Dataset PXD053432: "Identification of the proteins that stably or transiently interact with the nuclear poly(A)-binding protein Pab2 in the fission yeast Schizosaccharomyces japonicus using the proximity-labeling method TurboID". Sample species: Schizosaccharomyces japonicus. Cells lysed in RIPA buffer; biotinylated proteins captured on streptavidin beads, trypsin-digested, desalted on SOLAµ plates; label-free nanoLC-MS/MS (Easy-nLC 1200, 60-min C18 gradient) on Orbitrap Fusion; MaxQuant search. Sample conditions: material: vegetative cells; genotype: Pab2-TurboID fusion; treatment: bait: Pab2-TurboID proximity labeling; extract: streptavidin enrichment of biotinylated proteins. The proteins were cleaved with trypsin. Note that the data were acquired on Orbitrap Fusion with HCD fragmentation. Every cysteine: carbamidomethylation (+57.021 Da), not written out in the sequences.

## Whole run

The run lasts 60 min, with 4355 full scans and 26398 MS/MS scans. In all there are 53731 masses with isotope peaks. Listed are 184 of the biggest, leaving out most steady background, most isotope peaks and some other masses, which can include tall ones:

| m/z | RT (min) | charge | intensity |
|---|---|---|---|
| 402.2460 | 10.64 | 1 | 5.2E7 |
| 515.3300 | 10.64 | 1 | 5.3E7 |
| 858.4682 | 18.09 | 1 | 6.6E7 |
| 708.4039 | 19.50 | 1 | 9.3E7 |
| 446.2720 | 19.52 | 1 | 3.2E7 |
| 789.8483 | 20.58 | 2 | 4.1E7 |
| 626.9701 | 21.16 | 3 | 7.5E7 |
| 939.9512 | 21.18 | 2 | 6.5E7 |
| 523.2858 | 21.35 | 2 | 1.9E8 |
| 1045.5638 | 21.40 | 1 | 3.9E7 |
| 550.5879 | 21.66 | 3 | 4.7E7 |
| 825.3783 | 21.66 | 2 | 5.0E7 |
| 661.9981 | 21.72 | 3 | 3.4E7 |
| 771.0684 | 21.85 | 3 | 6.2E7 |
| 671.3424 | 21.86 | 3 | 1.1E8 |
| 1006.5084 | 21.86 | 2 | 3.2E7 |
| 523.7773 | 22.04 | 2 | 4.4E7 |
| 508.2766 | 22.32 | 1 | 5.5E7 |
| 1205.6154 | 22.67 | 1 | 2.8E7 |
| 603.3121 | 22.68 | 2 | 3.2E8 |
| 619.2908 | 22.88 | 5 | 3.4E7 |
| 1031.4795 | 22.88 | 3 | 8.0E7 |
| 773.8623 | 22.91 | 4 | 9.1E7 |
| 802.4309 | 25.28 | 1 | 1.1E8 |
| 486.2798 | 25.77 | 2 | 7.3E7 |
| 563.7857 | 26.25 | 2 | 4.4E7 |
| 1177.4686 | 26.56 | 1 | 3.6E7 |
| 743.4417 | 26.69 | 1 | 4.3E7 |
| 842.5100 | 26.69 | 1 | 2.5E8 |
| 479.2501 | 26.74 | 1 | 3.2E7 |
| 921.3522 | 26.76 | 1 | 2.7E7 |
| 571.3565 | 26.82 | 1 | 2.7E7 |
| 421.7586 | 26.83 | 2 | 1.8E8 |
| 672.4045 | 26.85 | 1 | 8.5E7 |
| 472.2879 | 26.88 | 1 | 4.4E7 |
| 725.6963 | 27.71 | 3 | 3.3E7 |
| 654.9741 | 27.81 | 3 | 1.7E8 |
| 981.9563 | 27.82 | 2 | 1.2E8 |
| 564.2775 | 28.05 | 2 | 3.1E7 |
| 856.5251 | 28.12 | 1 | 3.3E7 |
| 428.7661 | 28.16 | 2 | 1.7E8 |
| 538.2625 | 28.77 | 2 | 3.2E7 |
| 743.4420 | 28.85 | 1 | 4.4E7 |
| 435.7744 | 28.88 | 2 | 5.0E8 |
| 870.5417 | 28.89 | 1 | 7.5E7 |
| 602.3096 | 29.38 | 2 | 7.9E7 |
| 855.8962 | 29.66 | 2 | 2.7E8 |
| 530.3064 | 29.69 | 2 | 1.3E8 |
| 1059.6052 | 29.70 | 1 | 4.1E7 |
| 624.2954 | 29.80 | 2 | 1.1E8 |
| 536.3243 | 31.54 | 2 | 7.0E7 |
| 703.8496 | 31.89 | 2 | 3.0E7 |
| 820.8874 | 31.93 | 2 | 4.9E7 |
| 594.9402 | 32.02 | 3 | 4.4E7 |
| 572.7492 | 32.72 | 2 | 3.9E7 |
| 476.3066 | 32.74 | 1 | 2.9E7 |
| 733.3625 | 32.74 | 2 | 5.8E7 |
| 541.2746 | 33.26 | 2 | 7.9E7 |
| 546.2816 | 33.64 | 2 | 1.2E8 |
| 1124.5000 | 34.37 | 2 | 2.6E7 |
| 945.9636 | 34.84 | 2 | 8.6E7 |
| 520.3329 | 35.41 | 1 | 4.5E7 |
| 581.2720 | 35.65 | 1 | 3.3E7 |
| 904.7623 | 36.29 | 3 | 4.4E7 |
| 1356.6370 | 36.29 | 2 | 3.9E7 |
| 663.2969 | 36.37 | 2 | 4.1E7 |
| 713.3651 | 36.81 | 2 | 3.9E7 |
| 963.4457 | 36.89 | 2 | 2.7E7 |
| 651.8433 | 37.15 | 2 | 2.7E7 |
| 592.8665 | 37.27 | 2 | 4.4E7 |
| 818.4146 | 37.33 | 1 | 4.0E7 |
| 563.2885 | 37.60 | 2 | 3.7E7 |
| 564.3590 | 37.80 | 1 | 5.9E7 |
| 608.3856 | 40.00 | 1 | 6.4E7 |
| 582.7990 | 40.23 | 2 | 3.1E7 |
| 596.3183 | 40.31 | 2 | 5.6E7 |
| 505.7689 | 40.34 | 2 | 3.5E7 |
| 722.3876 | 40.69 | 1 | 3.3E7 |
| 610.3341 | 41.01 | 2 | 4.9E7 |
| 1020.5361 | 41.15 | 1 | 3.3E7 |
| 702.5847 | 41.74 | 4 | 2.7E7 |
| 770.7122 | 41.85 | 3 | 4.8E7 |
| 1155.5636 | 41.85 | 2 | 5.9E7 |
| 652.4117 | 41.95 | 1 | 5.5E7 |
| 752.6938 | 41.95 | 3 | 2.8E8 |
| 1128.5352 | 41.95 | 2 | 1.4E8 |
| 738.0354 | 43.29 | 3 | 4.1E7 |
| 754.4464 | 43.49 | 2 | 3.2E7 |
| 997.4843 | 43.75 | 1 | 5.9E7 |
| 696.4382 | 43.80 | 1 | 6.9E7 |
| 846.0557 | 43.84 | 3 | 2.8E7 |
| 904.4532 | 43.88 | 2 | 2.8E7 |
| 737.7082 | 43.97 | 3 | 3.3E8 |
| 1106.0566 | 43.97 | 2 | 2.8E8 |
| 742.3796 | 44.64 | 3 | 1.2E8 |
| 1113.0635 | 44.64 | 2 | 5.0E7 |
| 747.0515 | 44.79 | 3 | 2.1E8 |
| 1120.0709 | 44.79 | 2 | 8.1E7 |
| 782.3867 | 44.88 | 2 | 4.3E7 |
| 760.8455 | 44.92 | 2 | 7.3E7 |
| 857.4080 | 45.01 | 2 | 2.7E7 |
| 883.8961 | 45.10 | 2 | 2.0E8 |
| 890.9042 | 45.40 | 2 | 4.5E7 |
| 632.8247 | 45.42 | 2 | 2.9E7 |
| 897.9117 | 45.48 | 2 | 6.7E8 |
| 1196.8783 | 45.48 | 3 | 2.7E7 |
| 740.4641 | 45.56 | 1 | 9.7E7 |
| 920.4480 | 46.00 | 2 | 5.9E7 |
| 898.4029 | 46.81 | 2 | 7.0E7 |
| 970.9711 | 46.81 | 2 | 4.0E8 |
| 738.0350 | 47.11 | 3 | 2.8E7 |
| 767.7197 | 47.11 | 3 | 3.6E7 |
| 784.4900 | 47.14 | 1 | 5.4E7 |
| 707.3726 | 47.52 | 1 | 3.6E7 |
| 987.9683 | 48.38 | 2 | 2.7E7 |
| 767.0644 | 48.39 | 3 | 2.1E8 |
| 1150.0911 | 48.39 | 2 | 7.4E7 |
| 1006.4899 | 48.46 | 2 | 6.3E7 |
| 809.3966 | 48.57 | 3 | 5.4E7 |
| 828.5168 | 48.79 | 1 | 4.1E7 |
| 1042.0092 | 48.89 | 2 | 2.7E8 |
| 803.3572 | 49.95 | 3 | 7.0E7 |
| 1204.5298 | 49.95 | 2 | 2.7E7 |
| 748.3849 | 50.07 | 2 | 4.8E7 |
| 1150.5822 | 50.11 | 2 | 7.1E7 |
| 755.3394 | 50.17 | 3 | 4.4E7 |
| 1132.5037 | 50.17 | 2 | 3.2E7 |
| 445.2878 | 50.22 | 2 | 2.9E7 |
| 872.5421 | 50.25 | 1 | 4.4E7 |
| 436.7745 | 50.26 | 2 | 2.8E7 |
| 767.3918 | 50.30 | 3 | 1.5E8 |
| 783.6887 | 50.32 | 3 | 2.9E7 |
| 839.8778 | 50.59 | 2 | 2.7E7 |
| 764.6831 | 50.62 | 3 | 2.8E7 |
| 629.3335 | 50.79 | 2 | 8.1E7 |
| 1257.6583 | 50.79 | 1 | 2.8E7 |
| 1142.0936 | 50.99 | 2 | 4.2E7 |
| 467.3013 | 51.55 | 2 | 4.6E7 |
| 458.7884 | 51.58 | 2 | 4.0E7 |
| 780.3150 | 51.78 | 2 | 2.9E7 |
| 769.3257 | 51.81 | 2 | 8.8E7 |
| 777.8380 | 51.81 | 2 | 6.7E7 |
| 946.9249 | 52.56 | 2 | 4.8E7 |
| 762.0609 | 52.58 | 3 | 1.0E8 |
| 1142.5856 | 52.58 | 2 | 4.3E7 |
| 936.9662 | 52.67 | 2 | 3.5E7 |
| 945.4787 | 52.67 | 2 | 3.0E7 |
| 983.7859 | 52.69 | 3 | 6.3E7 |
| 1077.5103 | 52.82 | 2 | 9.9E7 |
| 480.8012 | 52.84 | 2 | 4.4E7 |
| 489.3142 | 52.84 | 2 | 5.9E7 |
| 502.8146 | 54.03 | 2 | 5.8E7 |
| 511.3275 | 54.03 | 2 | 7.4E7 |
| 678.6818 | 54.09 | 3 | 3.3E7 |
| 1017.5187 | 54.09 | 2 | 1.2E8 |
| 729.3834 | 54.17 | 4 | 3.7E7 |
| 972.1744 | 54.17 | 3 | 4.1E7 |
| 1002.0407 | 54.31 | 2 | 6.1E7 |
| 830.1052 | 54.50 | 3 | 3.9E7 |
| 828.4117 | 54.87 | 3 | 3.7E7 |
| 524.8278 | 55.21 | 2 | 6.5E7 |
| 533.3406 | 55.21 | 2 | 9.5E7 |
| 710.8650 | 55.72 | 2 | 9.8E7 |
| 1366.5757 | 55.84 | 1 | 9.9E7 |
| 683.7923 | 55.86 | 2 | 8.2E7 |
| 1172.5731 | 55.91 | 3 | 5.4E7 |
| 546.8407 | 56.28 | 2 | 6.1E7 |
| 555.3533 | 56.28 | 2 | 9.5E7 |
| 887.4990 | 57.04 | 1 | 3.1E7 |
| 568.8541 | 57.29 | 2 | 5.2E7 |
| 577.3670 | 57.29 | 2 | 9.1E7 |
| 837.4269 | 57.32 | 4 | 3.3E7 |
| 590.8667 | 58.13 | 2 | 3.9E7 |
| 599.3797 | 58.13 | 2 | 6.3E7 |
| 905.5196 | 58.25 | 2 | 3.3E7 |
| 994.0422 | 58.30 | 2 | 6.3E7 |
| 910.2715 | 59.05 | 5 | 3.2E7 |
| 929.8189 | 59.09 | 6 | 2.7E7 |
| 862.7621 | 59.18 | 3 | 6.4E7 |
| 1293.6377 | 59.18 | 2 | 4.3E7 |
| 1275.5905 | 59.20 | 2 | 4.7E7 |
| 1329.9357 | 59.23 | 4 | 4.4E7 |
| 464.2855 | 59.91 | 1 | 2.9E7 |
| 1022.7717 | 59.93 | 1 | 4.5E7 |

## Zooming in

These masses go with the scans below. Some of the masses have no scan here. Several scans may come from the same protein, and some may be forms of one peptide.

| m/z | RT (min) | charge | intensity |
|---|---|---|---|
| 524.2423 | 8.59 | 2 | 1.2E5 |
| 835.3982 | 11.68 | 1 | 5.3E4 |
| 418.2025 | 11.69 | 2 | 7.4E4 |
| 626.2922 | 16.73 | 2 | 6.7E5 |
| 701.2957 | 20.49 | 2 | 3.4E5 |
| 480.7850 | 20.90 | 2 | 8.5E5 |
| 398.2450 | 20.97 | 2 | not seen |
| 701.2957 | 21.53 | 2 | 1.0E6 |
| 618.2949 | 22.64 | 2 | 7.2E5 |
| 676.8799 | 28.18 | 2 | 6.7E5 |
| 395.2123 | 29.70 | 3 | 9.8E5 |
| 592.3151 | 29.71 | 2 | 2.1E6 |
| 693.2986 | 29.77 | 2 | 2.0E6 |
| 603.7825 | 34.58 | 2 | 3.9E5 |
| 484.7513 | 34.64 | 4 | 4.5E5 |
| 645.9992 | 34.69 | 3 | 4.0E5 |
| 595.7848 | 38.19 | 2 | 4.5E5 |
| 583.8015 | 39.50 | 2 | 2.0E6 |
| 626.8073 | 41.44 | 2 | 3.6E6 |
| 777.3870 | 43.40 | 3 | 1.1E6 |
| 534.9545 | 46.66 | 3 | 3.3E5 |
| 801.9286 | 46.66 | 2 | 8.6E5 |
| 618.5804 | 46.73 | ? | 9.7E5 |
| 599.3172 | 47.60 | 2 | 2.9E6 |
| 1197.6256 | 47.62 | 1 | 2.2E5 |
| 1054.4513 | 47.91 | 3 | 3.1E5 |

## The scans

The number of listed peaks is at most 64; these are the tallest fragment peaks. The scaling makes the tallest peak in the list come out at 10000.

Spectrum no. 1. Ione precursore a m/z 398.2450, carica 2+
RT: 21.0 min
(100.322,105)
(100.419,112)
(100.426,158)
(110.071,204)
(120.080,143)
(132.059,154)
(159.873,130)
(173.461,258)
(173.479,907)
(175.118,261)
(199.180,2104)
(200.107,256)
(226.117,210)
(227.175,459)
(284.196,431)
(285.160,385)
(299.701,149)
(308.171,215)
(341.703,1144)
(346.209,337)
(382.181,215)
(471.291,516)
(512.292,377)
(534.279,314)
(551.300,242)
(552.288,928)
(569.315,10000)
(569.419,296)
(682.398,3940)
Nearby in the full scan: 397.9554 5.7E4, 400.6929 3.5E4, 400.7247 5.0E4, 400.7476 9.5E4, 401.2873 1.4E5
Labelled peaks: 175.118 y1; 512.292 y4; 569.315 y5; 285.160 y5++; 682.398 y6; 341.703 y6++; 227.175 b2; 284.196 b3; 382.181 y3-NH3; 551.300 y5-H2O; 552.288 y5-NH3; 199.180 a2; 308.171 int. GIH; 110.071 H immonium
Suggested sequence: ILGIHSR
Confidence: highly likely, 95%
Alternatives: nothing close
From: Elongation factor 3 (tef3, B6K119)

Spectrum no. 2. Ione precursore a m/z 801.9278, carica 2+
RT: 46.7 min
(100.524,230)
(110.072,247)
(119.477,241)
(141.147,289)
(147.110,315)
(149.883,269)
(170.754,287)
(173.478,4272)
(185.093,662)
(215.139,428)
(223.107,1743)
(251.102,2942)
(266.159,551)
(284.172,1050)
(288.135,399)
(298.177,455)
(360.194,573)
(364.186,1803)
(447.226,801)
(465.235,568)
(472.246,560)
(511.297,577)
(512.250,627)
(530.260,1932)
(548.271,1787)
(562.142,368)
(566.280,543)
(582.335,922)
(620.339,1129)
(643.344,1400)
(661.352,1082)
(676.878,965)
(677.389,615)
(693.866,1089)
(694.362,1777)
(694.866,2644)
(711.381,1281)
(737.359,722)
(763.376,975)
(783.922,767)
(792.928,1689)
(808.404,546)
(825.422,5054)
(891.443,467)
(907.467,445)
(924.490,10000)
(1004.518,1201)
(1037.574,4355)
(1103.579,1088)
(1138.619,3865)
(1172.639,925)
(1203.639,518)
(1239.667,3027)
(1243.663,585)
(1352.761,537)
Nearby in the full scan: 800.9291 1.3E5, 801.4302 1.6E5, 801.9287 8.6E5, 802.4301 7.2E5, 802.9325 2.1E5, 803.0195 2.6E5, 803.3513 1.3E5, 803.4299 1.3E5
Labelled peaks: 147.110 y1; 284.172 y2; 511.297 y4; 582.335 y5; 711.381 y6; 825.422 y7; 924.490 y8; 1037.574 y9; 1138.619 y10; 1239.667 y11; 620.339 y11++; 1352.761 y12; 676.878 y12++; 251.102 b2; 364.186 b3; 465.235 b4; 566.280 b5; 266.159 y2-H2O; 808.404 y7-NH3; 907.467 y8-NH3; 447.226 b4-H2O; 548.271 b5-H2O; 661.352 b6-H2O; 223.107 a2; 792.928 precursor-H2O++; 215.139 int. LT; 110.072 H immonium
Suggested sequence: SYLTTIVNEANIHK
Confidence: almost certain, 99%
Alternatives: nothing close
From: Elongation factor 3 (tef3, B6K119)

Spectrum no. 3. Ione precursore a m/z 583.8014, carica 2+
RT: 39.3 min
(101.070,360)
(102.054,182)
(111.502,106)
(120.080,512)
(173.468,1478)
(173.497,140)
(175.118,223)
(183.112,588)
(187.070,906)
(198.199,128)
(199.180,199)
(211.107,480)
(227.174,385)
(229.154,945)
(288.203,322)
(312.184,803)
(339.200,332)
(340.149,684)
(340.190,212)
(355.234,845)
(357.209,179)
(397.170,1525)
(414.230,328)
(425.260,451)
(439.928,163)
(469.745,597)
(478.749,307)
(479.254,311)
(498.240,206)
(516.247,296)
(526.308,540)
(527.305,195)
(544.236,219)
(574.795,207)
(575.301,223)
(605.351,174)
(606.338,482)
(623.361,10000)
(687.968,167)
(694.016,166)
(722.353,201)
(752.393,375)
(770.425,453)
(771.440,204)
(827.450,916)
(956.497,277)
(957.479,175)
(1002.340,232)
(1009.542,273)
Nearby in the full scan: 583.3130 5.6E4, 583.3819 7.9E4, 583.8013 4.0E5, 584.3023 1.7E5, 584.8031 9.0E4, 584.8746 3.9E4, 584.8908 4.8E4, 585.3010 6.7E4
Labelled peaks: 175.118 y1; 288.203 y2; 425.260 y3; 526.308 y4; 623.361 y5; 312.184 y5++; 770.425 y6; 827.450 y7; 414.230 y7++; 956.497 y8; 478.749 y8++; 211.107 b2; 340.149 b3; 397.170 b4; 544.236 b5; 605.351 y5-H2O; 606.338 y5-NH3; 469.745 y8-H2O++; 183.112 a2; 516.247 a5; 574.795 precursor-H2O++; 187.070 int. EG; 101.070 Q immonium; 102.054 E immonium; 120.080 F immonium; 479.254 y8++ 13C; 575.301 precursor-H2O++ 13C
Suggested sequence: (-17.03)-QVEGFPTHLR
Confidence: almost certain, 99%
Alternatives: nothing close
From: Elongation factor 3 (tef3, B6K119)

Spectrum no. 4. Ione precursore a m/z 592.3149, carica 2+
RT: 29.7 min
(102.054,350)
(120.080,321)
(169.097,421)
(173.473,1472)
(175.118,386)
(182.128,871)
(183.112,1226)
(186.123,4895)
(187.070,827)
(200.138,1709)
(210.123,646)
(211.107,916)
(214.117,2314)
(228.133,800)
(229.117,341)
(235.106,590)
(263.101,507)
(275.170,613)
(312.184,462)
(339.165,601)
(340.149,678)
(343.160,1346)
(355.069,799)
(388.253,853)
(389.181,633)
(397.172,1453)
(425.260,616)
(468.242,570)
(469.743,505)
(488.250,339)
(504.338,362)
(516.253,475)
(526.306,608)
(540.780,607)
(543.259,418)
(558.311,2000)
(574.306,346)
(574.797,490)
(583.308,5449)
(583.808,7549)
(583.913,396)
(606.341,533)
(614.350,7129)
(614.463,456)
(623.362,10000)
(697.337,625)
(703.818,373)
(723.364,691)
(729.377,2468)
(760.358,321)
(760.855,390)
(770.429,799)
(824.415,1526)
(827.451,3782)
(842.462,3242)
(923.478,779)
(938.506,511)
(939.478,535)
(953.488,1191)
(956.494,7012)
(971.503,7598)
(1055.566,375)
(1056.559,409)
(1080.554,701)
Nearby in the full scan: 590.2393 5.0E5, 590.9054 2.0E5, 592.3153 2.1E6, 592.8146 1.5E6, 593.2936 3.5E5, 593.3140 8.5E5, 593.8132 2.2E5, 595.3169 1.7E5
Against scan 3, the neutral mass is about 17.03 Da heavier. Shared peaks include that scan's y1, y3, y4, y5, y5++, y6, y7 and y8. Shifted by that mass: that scan's b2 to 228.133.
Labelled peaks: 175.118 y1; 425.260 y3; 526.306 y4; 623.362 y5; 312.184 y5++; 770.429 y6; 827.451 y7; 956.494 y8; 1055.566 y9; 228.133 b2; 606.341 y5-NH3; 939.478 y8-NH3; 469.743 y8-H2O++; 210.123 b2-H2O; 211.107 b2-NH3; 339.165 b3-H2O; 340.149 b3-NH3; 397.172 b4-NH3; 543.259 b5-H2O; 200.138 a2; 583.308 precursor-H2O++; 187.070 int. EG; 229.117 int. VE; 102.054 E immonium; 120.080 F immonium; 583.808 precursor-H2O++ 13C
Suggested sequence: QVEGFPTHLR
Confidence: almost certain, 99%
Alternatives: nothing close
From: Elongation factor 3 (tef3, B6K119)

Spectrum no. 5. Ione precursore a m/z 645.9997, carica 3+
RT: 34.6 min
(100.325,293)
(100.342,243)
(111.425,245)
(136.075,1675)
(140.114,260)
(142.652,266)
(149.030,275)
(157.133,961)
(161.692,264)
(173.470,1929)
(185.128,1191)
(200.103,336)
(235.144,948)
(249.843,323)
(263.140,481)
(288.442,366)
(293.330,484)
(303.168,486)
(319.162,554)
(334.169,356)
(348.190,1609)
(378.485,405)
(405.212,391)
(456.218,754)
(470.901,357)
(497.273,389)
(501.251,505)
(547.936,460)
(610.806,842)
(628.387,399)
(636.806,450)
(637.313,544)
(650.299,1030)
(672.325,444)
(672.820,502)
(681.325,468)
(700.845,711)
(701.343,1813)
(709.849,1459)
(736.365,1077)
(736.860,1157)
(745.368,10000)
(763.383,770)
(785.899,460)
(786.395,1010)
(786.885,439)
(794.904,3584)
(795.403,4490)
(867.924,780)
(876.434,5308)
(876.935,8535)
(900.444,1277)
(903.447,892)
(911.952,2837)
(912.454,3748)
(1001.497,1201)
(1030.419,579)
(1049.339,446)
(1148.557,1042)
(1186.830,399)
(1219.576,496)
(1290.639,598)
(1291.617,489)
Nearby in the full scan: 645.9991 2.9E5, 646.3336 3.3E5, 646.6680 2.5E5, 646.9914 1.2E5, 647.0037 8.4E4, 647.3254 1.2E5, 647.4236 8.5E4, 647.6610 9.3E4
Labelled peaks: 319.162 y3; 456.218 y4; 650.299 y6; 763.383 y7; 900.444 y8; 1001.497 y9; 501.251 y9++; 1148.557 y10; 1290.639 y12; 709.849 y13++; 745.368 y14++; 794.904 y15++; 876.434 y16++; 911.952 y17++; 185.128 b2; 348.190 b3; 636.806 y12-H2O++; 637.313 y12-NH3++; 700.845 y13-H2O++; 701.343 y13-NH3++; 736.365 y14-H2O++; 736.860 y14-NH3++; 785.899 y15-H2O++; 786.395 y15-NH3++; 867.924 y16-NH3++; 903.447 y17-NH3++; 157.133 a2; 200.103 int. AQ; 235.144 int. YV-CO; 263.140 int. YV; 405.212 int. AYVA; 136.075 Y immonium; 795.403 y15++ 13C; 876.935 y16++ 13C; 912.454 y17++ 13C
Suggested sequence: IAYVAQAAFTHLGHHGDK
Confidence: almost certain, 99%
Alternatives: nothing close
From: Elongation factor 3 (tef3, B6K119)

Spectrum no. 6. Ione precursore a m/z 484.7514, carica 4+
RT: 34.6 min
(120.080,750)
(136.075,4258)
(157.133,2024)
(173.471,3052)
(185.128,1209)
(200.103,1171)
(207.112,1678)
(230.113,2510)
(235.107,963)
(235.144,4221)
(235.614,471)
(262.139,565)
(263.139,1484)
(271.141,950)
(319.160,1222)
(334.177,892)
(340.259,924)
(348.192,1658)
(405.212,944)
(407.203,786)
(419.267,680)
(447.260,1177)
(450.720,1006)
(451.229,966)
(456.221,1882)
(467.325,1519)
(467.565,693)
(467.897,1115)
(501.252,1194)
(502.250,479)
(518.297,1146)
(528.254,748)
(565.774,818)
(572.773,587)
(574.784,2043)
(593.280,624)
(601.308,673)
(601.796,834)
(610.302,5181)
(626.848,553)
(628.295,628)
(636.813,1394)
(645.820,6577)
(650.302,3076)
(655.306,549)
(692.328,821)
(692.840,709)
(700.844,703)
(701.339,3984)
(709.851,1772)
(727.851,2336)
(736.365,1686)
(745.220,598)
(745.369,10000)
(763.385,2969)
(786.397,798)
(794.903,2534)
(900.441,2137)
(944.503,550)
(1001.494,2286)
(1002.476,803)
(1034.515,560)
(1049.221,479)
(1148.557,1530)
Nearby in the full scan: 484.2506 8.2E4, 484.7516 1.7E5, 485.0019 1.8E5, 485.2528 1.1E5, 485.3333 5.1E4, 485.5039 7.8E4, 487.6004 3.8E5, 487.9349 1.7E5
Same neutral mass as scan 5, in a different charge state and at about the same time. Recurring here: that scan's y7, y8, y9, y9++, y10, y13++, y14++ and y15++.
Labelled peaks: 262.139 y2; 319.160 y3; 456.221 y4; 593.280 y5; 650.302 y6; 763.385 y7; 900.441 y8; 450.720 y8++; 1001.494 y9; 501.252 y9++; 1148.557 y10; 574.784 y10++; 610.302 y11++; 407.203 y11+++; 645.820 y12++; 709.851 y13++; 745.369 y14++; 794.903 y15++; 185.128 b2; 348.192 b3; 447.260 b4; 518.297 b5; 565.774 y10-H2O++; 601.796 y11-NH3++; 636.813 y12-H2O++; 700.844 y13-H2O++; 701.339 y13-NH3++; 736.365 y14-H2O++; 786.397 y15-NH3++; 157.133 a2; 419.267 a4; 200.103 int. AQ; 207.112 int. AY-CO; 235.107 int. AY; 235.144 int. YV-CO; 263.139 int. YV; 271.141 int. AQA; 334.177 int. AYV; 405.212 int. AYVA; 120.080 F immonium; 136.075 Y immonium
Suggested sequence: IAYVAQAAFTHLGHHGDK
Confidence: almost certain, 99%
Alternatives: nothing close
From: Elongation factor 3 (tef3, B6K119)

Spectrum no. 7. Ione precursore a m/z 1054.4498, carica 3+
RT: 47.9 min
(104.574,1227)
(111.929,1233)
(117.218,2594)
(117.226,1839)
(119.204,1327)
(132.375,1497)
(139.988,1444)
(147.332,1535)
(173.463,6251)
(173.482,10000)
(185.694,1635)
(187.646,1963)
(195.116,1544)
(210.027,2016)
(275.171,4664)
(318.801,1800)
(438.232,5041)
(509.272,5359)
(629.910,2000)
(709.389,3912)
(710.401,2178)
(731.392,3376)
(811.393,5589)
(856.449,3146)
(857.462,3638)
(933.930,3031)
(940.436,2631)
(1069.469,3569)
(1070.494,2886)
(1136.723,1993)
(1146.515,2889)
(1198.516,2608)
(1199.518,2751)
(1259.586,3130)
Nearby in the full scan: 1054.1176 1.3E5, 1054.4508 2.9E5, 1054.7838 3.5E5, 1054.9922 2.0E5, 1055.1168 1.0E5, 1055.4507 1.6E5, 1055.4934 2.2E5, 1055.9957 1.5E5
Labelled peaks: 275.171 y3; 438.232 y4; 509.272 y5; 709.389 y7; 856.449 y8; 1259.586 y11; 811.393 b9; 940.436 b10; 1069.469 b11; 1198.516 b12; 1199.518 b12 13C
Suggested sequence: IPGGASQAEEEEEGEDLCNCEFSLAYGAK picked at isotope +1
Confidence: highly likely, 90%
Alternatives: nothing close
From: Elongation factor 3 (tef3, B6K119)

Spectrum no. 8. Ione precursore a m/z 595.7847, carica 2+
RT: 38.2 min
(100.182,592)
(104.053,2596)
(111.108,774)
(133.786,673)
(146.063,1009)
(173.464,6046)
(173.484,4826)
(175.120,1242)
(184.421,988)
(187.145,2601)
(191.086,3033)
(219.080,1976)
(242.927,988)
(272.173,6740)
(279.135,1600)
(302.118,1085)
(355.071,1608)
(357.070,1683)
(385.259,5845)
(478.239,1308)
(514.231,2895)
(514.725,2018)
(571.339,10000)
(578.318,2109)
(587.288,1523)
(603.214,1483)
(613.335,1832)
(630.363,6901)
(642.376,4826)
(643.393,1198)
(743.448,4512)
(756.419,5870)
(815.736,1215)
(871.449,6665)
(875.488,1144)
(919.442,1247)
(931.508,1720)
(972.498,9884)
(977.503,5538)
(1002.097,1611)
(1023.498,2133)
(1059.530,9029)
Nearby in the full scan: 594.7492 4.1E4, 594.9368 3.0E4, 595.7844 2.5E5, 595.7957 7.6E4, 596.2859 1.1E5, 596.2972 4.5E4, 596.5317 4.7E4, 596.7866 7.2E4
Labelled peaks: 175.120 y1; 272.173 y2; 385.259 y3; 571.339 y4; 642.376 y5; 756.419 y6; 871.449 y7; 972.498 y8; 1059.530 y9; 219.080 b2; 478.239 y8-NH3++; 302.118 b3-H2O; 603.214 b6-NH3; 191.086 a2; 104.053 M immonium
Suggested sequence: MSTDNAWLPR
Confidence: almost certain, 99%
Alternatives: nothing close
From: Elongation factor 3 (tef3, B6K119)

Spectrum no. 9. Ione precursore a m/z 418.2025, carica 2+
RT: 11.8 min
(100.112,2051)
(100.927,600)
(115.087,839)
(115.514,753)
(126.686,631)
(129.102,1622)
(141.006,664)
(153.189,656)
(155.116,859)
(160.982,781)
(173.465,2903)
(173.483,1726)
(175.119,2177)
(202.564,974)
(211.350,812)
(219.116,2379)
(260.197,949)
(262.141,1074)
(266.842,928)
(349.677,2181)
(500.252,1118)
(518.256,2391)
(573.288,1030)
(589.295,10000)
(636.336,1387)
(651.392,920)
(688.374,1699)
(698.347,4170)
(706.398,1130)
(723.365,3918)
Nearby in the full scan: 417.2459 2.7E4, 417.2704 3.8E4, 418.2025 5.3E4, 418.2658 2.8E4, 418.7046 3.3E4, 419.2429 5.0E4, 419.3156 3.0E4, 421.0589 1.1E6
Labelled peaks: 175.119 y1; 518.256 y4; 589.295 y5; 688.374 y6; 500.252 y4-H2O; 219.116 a2
Suggested sequence: M(+15.99)VAEVDR
Confidence: almost certain, 98%
Alternatives: nothing close
From: Elongation factor 3 (tef3, B6K119)

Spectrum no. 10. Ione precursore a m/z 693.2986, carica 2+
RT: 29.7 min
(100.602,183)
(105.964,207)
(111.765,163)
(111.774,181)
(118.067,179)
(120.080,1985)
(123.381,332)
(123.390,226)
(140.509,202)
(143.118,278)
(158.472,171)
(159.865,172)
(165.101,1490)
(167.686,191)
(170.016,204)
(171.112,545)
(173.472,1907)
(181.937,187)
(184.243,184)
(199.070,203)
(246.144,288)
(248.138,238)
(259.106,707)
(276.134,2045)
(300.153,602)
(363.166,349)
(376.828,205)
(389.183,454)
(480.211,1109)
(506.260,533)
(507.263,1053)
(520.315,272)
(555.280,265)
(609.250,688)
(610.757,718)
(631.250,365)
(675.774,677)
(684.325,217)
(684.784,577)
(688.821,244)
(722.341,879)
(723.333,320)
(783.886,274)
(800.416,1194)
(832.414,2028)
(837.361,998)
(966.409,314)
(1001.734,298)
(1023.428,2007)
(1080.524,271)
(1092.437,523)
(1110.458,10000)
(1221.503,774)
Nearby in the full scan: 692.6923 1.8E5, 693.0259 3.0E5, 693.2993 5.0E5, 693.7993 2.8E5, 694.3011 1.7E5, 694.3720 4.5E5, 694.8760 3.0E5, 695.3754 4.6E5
Labelled peaks: 480.211 y4; 609.250 y5; 722.341 y6; 837.361 y7; 966.409 y8; 1023.428 y9; 1110.458 y10; 276.134 b2; 363.166 b3; 610.757 y11-H2O++; 259.106 b2-NH3; 248.138 a2; 684.784 precursor-NH3++; 120.080 F immonium
Suggested sequence: FQSGEDLESMDK
Confidence: almost certain, 99%
Alternatives: nothing close
From: Elongation factor 3 (tef3, B6K119)

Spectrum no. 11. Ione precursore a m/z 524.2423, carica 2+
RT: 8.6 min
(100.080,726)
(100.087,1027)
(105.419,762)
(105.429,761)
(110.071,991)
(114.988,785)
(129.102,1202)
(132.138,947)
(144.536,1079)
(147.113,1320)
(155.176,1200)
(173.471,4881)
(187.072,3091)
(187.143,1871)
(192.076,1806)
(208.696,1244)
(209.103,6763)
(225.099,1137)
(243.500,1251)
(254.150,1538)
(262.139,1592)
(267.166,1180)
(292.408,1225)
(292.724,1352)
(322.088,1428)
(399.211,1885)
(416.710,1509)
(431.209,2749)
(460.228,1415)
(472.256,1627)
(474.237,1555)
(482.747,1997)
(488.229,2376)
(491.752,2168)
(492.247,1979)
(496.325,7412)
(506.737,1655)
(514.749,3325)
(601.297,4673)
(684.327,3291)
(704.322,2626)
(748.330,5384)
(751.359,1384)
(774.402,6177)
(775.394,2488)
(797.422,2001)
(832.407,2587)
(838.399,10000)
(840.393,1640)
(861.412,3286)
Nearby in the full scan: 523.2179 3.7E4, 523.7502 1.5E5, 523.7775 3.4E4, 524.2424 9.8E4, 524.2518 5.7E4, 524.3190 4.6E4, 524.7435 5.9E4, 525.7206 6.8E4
Labelled peaks: 147.113 y1; 472.256 y4; 601.297 y5; 748.330 y6; 861.412 y7; 431.209 y7++; 187.072 b2; 129.102 y1-H2O; 684.327 y6-CH4SO; 399.211 y7-CH4SO++; 492.247 precursor-CH4SO++; 110.071 H immonium
Suggested sequence: GELM(+15.99)ETHSK
Confidence: almost certain, 99%
Alternatives: nothing close
From: Elongation factor 3 (tef3, B6K119)

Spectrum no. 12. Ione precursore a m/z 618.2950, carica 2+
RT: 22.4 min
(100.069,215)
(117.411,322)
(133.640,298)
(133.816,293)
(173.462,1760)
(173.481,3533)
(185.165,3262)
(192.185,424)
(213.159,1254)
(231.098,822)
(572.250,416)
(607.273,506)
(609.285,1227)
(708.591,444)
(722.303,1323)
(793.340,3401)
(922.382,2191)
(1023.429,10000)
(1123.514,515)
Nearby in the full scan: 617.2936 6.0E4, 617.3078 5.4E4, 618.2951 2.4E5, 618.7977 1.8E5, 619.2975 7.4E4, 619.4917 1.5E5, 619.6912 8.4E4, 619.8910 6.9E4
Labelled peaks: 607.273 y5; 722.303 y6; 793.340 y7; 922.382 y8; 1023.429 y9; 213.159 b2; 185.165 a2; 609.285 precursor-H2O++; 231.098 int. TE
Suggested sequence: VITEADEEAMK
Confidence: almost certain, 99%
Alternatives: nothing close
From: Elongation factor 3 (tef3, B6K119)

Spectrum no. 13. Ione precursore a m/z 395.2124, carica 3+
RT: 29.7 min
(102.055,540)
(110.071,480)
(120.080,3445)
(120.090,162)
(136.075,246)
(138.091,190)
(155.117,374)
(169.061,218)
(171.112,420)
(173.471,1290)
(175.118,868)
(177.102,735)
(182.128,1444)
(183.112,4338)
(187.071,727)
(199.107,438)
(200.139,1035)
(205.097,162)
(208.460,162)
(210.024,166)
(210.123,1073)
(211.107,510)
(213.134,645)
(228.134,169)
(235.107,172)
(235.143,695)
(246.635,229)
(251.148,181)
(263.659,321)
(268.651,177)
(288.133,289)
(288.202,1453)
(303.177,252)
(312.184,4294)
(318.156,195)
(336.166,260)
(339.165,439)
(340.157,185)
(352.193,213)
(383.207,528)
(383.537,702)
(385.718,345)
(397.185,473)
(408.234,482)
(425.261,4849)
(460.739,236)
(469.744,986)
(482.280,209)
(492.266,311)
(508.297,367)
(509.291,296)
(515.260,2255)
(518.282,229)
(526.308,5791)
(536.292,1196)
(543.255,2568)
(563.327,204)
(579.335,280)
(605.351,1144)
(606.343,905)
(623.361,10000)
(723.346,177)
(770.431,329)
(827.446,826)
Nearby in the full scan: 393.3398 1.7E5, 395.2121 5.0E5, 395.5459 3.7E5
The same neutral mass as scan 4, in a different charge state and at about the same time. Shared peaks include that scan's b2, y1, y3, y4, y5, y5++, y6 and y7.
Labelled peaks: 175.118 y1; 288.202 y2; 425.261 y3; 213.134 y3++; 526.308 y4; 263.659 y4++; 623.361 y5; 312.184 y5++; 770.431 y6; 385.718 y6++; 827.446 y7; 228.134 b2; 408.234 y3-NH3; 508.297 y4-H2O; 605.351 y5-H2O; 303.177 y5-H2O++; 469.744 y8-H2O++; 210.123 b2-H2O; 211.107 b2-NH3; 339.165 b3-H2O; 543.255 b5-H2O; 200.139 a2; 169.061 int. EG-H2O; 171.112 int. PT-CO; 177.102 int. GF-CO; 187.071 int. EG; 199.107 int. PT; 205.097 int. GF; 251.148 int. HL; 318.156 int. PTH-H2O; 336.166 int. PTH; 102.055 E immonium; 110.071 H immonium; 120.080 F immonium
Suggested sequence: QVEGFPTHLR
Confidence: almost certain, 99%
Alternatives: nothing close
From: Elongation factor 3 (tef3, B6K119)

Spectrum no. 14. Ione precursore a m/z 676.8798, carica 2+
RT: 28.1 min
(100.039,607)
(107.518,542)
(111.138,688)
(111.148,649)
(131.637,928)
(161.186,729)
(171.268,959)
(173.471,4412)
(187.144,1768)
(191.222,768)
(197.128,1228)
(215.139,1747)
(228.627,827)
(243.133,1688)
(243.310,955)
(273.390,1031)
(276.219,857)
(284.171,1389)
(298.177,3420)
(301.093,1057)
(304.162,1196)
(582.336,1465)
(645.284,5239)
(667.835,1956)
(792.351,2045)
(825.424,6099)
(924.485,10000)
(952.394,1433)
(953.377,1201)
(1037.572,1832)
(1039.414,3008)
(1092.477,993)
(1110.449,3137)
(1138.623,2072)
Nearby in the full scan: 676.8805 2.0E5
Against scan 2, the neutral mass is about 250.10 Da lighter. The peaks in common include scan 2's y2, y5, y7, y8, y9 and y10. Shifted by that mass: scan 2's b4 to 215.139 (b2 here).
Labelled peaks: 284.171 y2; 582.336 y5; 825.424 y7; 924.485 y8; 1037.572 y9; 1138.623 y10; 215.139 b2; 197.128 b2-H2O; 298.177 b3-H2O; 187.144 a2
Suggested sequence: LTTIVNEANIHK
Confidence: almost certain, 99%
Alternatives: nothing close
From: Elongation factor 3 (tef3, B6K119)

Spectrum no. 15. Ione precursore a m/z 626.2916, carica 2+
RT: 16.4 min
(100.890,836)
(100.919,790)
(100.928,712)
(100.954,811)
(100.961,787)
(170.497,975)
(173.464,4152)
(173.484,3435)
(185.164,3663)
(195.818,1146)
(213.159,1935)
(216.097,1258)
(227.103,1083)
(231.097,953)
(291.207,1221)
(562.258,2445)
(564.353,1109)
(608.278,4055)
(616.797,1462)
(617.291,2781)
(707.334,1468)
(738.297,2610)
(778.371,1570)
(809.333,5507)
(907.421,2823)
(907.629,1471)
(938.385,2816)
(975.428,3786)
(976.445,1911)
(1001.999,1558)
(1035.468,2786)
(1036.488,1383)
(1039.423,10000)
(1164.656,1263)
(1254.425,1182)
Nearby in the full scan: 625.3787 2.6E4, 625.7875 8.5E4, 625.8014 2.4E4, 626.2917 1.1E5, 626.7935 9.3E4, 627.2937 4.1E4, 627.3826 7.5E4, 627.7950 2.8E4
Against scan 12, this peptide measures about 15.99 Da heavier. The peaks in common include that scan's b2. Shifted by that mass: that scan's y6 to 738.297, y7 to 809.333, y9 to 1039.423.
Labelled peaks: 738.297 y6; 809.333 y7; 1039.423 y9; 213.159 b2; 975.428 y9-CH4SO; 185.164 a2; 617.291 precursor-H2O++
Suggested sequence: VITEADEEAM(+15.99)K
Confidence: highly likely, 90%
Alternatives: nothing close
From: Elongation factor 3 (tef3, B6K119)

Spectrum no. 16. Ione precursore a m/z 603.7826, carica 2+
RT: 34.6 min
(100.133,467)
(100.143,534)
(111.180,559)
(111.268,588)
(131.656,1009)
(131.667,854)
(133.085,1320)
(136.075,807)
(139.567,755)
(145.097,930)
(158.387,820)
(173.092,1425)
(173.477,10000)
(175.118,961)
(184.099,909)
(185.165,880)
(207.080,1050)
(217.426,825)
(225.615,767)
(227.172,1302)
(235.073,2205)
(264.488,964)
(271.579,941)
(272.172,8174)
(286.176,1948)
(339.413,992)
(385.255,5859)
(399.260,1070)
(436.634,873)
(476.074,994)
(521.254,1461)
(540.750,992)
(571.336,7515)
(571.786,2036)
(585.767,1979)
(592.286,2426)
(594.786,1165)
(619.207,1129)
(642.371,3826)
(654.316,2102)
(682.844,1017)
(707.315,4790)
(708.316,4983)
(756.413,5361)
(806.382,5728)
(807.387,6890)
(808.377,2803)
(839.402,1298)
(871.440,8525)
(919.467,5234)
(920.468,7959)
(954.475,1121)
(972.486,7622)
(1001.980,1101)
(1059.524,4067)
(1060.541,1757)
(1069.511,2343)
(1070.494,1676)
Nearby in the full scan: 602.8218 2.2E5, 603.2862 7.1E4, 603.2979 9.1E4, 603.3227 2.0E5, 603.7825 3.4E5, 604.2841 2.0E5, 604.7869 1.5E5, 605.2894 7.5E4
Compared with scan 8, this peptide measures about 16.00 Da heavier. Shared peaks include scan 8's y2, y3, y4, y5, y6, y7, y8 and y9. Moved by the same mass: that scan's b2 to 235.073.
Labelled peaks: 175.118 y1; 272.172 y2; 385.255 y3; 571.336 y4; 642.371 y5; 756.413 y6; 871.440 y7; 972.486 y8; 1059.524 y9; 235.073 b2; 954.475 y8-H2O; 521.254 y9-H2O++; 619.207 b6-NH3; 207.080 a2; 571.786 precursor-CH4SO++
Suggested sequence: M(+15.99)STDNAWLPR
Confidence: almost certain, 99%
Alternatives: nothing close
From: Elongation factor 3 (tef3, B6K119)

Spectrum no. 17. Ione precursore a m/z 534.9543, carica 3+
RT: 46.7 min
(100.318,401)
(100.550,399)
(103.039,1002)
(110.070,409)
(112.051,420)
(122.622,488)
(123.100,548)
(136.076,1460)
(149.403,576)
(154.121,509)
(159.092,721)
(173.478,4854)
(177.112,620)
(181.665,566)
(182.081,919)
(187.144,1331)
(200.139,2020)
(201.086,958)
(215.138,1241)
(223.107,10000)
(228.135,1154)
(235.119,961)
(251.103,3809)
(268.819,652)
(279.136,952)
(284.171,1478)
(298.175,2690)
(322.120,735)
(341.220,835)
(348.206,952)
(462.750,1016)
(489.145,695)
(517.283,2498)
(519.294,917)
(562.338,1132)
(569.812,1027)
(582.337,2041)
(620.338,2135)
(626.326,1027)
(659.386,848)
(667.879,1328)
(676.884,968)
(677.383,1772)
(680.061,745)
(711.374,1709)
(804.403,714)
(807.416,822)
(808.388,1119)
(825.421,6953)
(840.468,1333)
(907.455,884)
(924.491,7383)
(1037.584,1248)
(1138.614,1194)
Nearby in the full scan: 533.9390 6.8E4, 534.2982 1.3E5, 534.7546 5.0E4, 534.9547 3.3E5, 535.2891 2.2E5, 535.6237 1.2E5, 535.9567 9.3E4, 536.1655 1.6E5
The same neutral mass as scan 2, in a different charge state and at about the same time. Shared peaks include scan 2's y5, y6, y7, y8, y9, y10, y11++ and y12++.
Labelled peaks: 284.171 y2; 582.337 y5; 711.374 y6; 825.421 y7; 924.491 y8; 462.750 y8++; 1037.584 y9; 519.294 y9++; 1138.614 y10; 569.812 y10++; 620.338 y11++; 676.884 y12++; 251.103 b2; 807.416 y7-H2O; 808.388 y7-NH3; 907.455 y8-NH3; 667.879 y12-H2O++; 223.107 a2; 187.144 int. LT-CO; 200.139 int. NI-CO; 201.086 int. EA; 215.138 int. LT; 228.135 int. NI; 110.070 H immonium; 136.076 Y immonium
Suggested sequence: SYLTTIVNEANIHK
Confidence: almost certain, 99%
Alternatives: nothing close
From: Elongation factor 3 (tef3, B6K119)

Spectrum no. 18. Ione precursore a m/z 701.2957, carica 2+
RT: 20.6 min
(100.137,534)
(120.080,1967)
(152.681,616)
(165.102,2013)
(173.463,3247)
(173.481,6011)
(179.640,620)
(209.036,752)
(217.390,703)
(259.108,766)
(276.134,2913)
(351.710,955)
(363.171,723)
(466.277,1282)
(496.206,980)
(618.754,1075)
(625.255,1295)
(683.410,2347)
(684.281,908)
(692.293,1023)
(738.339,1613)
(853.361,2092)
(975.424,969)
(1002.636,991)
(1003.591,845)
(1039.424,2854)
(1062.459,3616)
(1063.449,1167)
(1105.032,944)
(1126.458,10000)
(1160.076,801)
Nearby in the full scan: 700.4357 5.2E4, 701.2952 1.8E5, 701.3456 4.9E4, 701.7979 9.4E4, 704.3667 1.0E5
Against scan 10, the neutral mass is about 15.99 Da heavier. Shared peaks include that scan's b2 and b3. Shifted by that mass: scan 10's y4 to 496.206, y5 to 625.255, y6 to 738.339, y7 to 853.361, y9 to 1039.424.
Labelled peaks: 496.206 y4; 625.255 y5; 738.339 y6; 853.361 y7; 1039.424 y9; 1126.458 y10; 276.134 b2; 363.171 b3; 975.424 y9-CH4SO; 1062.459 y10-CH4SO; 618.754 y11-H2O++; 259.108 b2-NH3; 692.293 precursor-H2O++; 120.080 F immonium
Suggested sequence: FQSGEDLESM(+15.99)DK
Confidence: almost certain, 99%
Alternatives: nothing close
From: Elongation factor 3 (tef3, B6K119)

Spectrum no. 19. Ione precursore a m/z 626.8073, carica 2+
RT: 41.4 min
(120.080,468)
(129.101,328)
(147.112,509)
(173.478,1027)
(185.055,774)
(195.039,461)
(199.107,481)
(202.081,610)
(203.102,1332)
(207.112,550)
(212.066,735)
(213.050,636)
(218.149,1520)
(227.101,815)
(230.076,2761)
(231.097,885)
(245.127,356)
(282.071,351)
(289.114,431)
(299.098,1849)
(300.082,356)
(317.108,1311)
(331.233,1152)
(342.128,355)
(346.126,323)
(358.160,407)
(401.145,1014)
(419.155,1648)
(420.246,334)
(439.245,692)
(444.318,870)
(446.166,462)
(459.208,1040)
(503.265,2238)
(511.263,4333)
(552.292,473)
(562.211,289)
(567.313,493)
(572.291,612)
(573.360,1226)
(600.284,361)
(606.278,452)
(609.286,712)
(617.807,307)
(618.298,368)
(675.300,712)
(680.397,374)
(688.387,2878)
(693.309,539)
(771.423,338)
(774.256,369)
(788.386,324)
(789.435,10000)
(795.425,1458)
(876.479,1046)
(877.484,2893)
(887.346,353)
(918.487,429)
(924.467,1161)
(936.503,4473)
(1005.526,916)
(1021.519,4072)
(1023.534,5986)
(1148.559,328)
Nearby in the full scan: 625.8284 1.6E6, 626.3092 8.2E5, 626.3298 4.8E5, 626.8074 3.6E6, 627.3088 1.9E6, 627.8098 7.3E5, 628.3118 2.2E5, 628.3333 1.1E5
Labelled peaks: 147.112 y1; 218.149 y2; 331.233 y3; 444.318 y4; 573.360 y5; 688.387 y6; 789.435 y7; 936.503 y8; 1023.534 y9; 230.076 b2; 317.108 b3; 129.101 y1-H2O; 771.423 y7-H2O; 918.487 y8-H2O; 1005.526 y9-H2O; 503.265 y9-H2O++; 212.066 b2-H2O; 213.050 b2-NH3; 299.098 b3-H2O; 300.082 b3-NH3; 446.166 b4-H2O; 202.081 a2; 289.114 a3; 618.298 precursor-NH3++; 346.126 int. TDE; 358.160 int. DEL; 459.208 int. TDEL; 120.080 F immonium
Suggested sequence: DNSFTDELIAK
Confidence: almost certain, 99%
Alternatives: nothing close
From: Elongation factor 3 (tef3, B6K119)

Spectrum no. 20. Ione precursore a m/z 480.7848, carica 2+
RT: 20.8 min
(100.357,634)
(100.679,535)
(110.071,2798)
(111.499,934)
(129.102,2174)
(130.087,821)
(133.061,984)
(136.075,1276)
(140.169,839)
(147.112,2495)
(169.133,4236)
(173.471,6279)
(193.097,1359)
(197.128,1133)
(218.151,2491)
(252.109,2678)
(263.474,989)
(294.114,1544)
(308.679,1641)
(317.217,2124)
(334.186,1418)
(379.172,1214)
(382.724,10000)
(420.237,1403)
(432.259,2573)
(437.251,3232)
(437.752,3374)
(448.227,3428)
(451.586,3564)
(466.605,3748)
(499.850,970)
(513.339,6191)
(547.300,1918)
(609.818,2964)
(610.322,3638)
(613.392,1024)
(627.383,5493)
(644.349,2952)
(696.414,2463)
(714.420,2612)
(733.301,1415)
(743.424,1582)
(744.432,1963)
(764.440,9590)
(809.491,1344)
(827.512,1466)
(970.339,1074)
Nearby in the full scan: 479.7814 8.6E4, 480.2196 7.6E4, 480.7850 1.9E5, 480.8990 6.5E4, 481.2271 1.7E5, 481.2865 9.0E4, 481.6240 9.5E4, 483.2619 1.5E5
Labelled peaks: 147.112 y1; 218.151 y2; 317.217 y3; 513.339 y5; 627.383 y6; 764.440 y7; 382.724 y7++; 432.259 y8++; 197.128 b2; 334.186 b3; 448.227 b4; 644.349 b6; 743.424 b7; 129.102 y1-H2O; 130.087 y1-NH3; 169.133 a2; 420.237 a4; 252.109 int. HN; 110.071 H immonium
Suggested sequence: PVHNPVVAK
Confidence: almost certain, 99%
Alternatives: nothing close
From: Elongation factor 3 (tef3, B6K119)

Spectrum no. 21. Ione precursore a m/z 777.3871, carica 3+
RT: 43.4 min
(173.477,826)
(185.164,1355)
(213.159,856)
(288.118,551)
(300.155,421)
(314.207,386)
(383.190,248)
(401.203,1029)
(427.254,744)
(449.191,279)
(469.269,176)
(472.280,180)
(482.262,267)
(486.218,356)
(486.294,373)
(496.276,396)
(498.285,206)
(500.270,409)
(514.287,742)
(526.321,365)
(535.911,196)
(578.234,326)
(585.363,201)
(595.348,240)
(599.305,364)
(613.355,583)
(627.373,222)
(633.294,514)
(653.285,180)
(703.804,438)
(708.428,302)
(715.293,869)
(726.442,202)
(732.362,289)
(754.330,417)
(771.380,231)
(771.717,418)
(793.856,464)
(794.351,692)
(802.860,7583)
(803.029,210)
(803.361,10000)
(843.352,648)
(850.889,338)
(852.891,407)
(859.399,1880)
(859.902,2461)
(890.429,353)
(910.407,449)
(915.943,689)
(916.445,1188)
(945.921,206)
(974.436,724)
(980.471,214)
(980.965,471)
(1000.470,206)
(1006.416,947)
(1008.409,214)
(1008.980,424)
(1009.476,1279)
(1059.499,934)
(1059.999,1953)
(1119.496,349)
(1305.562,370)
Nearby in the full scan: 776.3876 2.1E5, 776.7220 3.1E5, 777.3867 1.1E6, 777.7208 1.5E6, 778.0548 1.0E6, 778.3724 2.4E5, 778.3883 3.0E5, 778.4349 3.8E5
Labelled peaks: 449.191 y3; 578.234 y4; 715.293 y5; 843.352 y6; 1006.416 y7; 1119.496 y8; 1305.562 y10; 653.285 y10++; 703.804 y11++; 754.330 y12++; 802.860 y13++; 859.399 y14++; 915.943 y15++; 980.471 y16++; 1008.980 y17++; 1059.499 y18++; 213.159 b2; 314.207 b3; 500.270 b5; 613.355 b6; 726.442 b7; 793.856 y13-H2O++; 794.351 y13-NH3++; 850.889 y14-NH3++; 1000.470 y17-NH3++; 482.262 b5-H2O; 595.348 b6-H2O; 708.428 b7-H2O; 185.164 a2; 585.363 a6; 771.380 precursor-H2O+++; 771.717 precursor-NH3+++; 288.118 int. TGE; 300.155 int. GEL; 401.203 int. LTGE; 486.218 int. PTTGE; 599.305 int. PTTGEI; 803.361 y13++ 13C; 859.902 y14++ 13C; 916.445 y15++ 13C; 980.965 y16++ 13C; 1059.999 y18++ 13C
Suggested sequence: VLTGELLPTTGEIYQHENCR
Confidence: almost certain, 99%
Alternatives: nothing close
From: Elongation factor 3 (tef3, B6K119)

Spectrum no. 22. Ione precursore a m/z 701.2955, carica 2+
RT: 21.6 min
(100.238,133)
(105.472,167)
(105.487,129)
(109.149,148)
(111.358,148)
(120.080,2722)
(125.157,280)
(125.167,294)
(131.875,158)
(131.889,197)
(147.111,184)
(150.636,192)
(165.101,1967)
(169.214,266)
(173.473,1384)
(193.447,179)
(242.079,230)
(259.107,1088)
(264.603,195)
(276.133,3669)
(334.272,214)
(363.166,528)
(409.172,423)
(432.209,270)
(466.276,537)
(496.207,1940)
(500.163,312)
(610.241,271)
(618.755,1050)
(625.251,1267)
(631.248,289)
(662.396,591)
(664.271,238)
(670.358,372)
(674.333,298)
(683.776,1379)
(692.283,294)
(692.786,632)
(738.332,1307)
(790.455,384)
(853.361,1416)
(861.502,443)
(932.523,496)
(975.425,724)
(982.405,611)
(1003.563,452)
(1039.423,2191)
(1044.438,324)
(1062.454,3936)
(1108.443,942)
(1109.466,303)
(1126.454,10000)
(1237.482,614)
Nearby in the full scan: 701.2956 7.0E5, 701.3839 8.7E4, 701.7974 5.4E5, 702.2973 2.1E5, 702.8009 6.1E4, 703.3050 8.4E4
Same precursor as scan 18. Recurring here: that scan's b2, b3, y4, y5, y6, y7, y9 and y10.
Labelled peaks: 147.111 y1; 409.172 y3; 496.207 y4; 625.251 y5; 738.332 y6; 853.361 y7; 982.405 y8; 1039.423 y9; 1126.454 y10; 276.133 b2; 363.166 b3; 432.209 y4-CH4SO; 674.333 y6-CH4SO; 975.425 y9-CH4SO; 1062.454 y10-CH4SO; 1108.443 y10-H2O; 618.755 y11-H2O++; 259.107 b2-NH3; 692.283 precursor-H2O++; 692.786 precursor-NH3++; 120.080 F immonium
Suggested sequence: FQSGEDLESM(+15.99)DK
Confidence: almost certain, 99%
Alternatives: nothing close
From: Elongation factor 3 (tef3, B6K119)

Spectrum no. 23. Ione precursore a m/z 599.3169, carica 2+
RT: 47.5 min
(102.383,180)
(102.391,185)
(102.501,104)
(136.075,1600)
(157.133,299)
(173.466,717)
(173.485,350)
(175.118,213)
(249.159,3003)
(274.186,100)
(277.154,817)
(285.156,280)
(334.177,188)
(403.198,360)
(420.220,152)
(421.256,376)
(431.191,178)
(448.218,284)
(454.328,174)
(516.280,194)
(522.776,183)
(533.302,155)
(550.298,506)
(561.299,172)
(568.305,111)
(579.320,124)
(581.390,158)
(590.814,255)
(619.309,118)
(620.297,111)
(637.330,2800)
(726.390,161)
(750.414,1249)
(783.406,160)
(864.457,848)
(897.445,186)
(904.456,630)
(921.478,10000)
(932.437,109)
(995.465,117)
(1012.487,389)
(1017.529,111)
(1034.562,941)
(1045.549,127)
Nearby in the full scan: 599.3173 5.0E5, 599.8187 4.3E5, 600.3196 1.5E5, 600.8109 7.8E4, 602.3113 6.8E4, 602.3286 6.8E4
Labelled peaks: 175.118 y1; 274.186 y2; 421.256 y3; 550.298 y4; 637.330 y5; 750.414 y6; 864.457 y7; 921.478 y8; 1034.562 y9; 277.154 b2; 334.177 b3; 448.218 b4; 561.299 b5; 620.297 y5-NH3; 904.456 y8-NH3; 1017.529 y9-NH3; 431.191 b4-NH3; 249.159 a2; 285.156 int. LGN; 136.075 Y immonium
Suggested sequence: YLGNLSEFVR
Confidence: almost certain, 99%
Alternatives: nothing close
From: Elongation factor 3 (tef3, B6K119)

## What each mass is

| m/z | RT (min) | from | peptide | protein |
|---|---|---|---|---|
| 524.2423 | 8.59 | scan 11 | GELM(+15.99)ETHSK | tef3 |
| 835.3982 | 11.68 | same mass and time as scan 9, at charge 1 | M(+15.99)VAEVDR | tef3 |
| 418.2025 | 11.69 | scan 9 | M(+15.99)VAEVDR | tef3 |
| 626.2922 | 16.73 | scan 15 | VITEADEEAM(+15.99)K | tef3 |
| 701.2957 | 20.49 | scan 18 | FQSGEDLESM(+15.99)DK | tef3 |
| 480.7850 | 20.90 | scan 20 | PVHNPVVAK | tef3 |
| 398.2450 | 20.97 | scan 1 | ILGIHSR | tef3 |
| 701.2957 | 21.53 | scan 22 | FQSGEDLESM(+15.99)DK | tef3 |
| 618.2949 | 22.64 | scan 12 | VITEADEEAMK | tef3 |
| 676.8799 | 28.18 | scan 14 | LTTIVNEANIHK | tef3 |
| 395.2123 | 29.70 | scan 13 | QVEGFPTHLR | tef3 |
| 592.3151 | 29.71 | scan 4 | QVEGFPTHLR | tef3 |
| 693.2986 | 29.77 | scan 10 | FQSGEDLESMDK | tef3 |
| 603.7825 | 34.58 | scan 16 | M(+15.99)STDNAWLPR | tef3 |
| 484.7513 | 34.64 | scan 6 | IAYVAQAAFTHLGHHGDK | tef3 |
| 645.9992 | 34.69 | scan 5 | IAYVAQAAFTHLGHHGDK | tef3 |
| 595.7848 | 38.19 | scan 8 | MSTDNAWLPR | tef3 |
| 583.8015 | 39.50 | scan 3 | (-17.03)-QVEGFPTHLR | tef3 |
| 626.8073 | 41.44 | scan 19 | DNSFTDELIAK | tef3 |
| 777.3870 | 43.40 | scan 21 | VLTGELLPTTGEIYQHENCR | tef3 |
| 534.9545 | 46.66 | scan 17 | SYLTTIVNEANIHK | tef3 |
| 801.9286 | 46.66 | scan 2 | SYLTTIVNEANIHK | tef3 |
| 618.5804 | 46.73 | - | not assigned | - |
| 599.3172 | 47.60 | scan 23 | YLGNLSEFVR | tef3 |
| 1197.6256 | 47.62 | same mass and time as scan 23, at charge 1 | YLGNLSEFVR | tef3 |
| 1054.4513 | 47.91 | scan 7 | IPGGASQAEEEEEGEDLCNCEFSLAYGAK picked at isotope +1 | tef3 |

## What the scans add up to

- Scans 1, 2, 3, 4, 5, 6, 7, 8, 9, 10, 11, 12, 13, 14, 15, 16, 17, 18, 19, 20, 21, 22 and 23: 15 peptides of Elongation factor 3 (tef3, B6K119). These scans cover residues 360-368, 394-407, 420-448, 485-494, 535-545, 628-637, 720-757, 767-778, 782-792, 805-811 and 841-866 of its 1048 residues.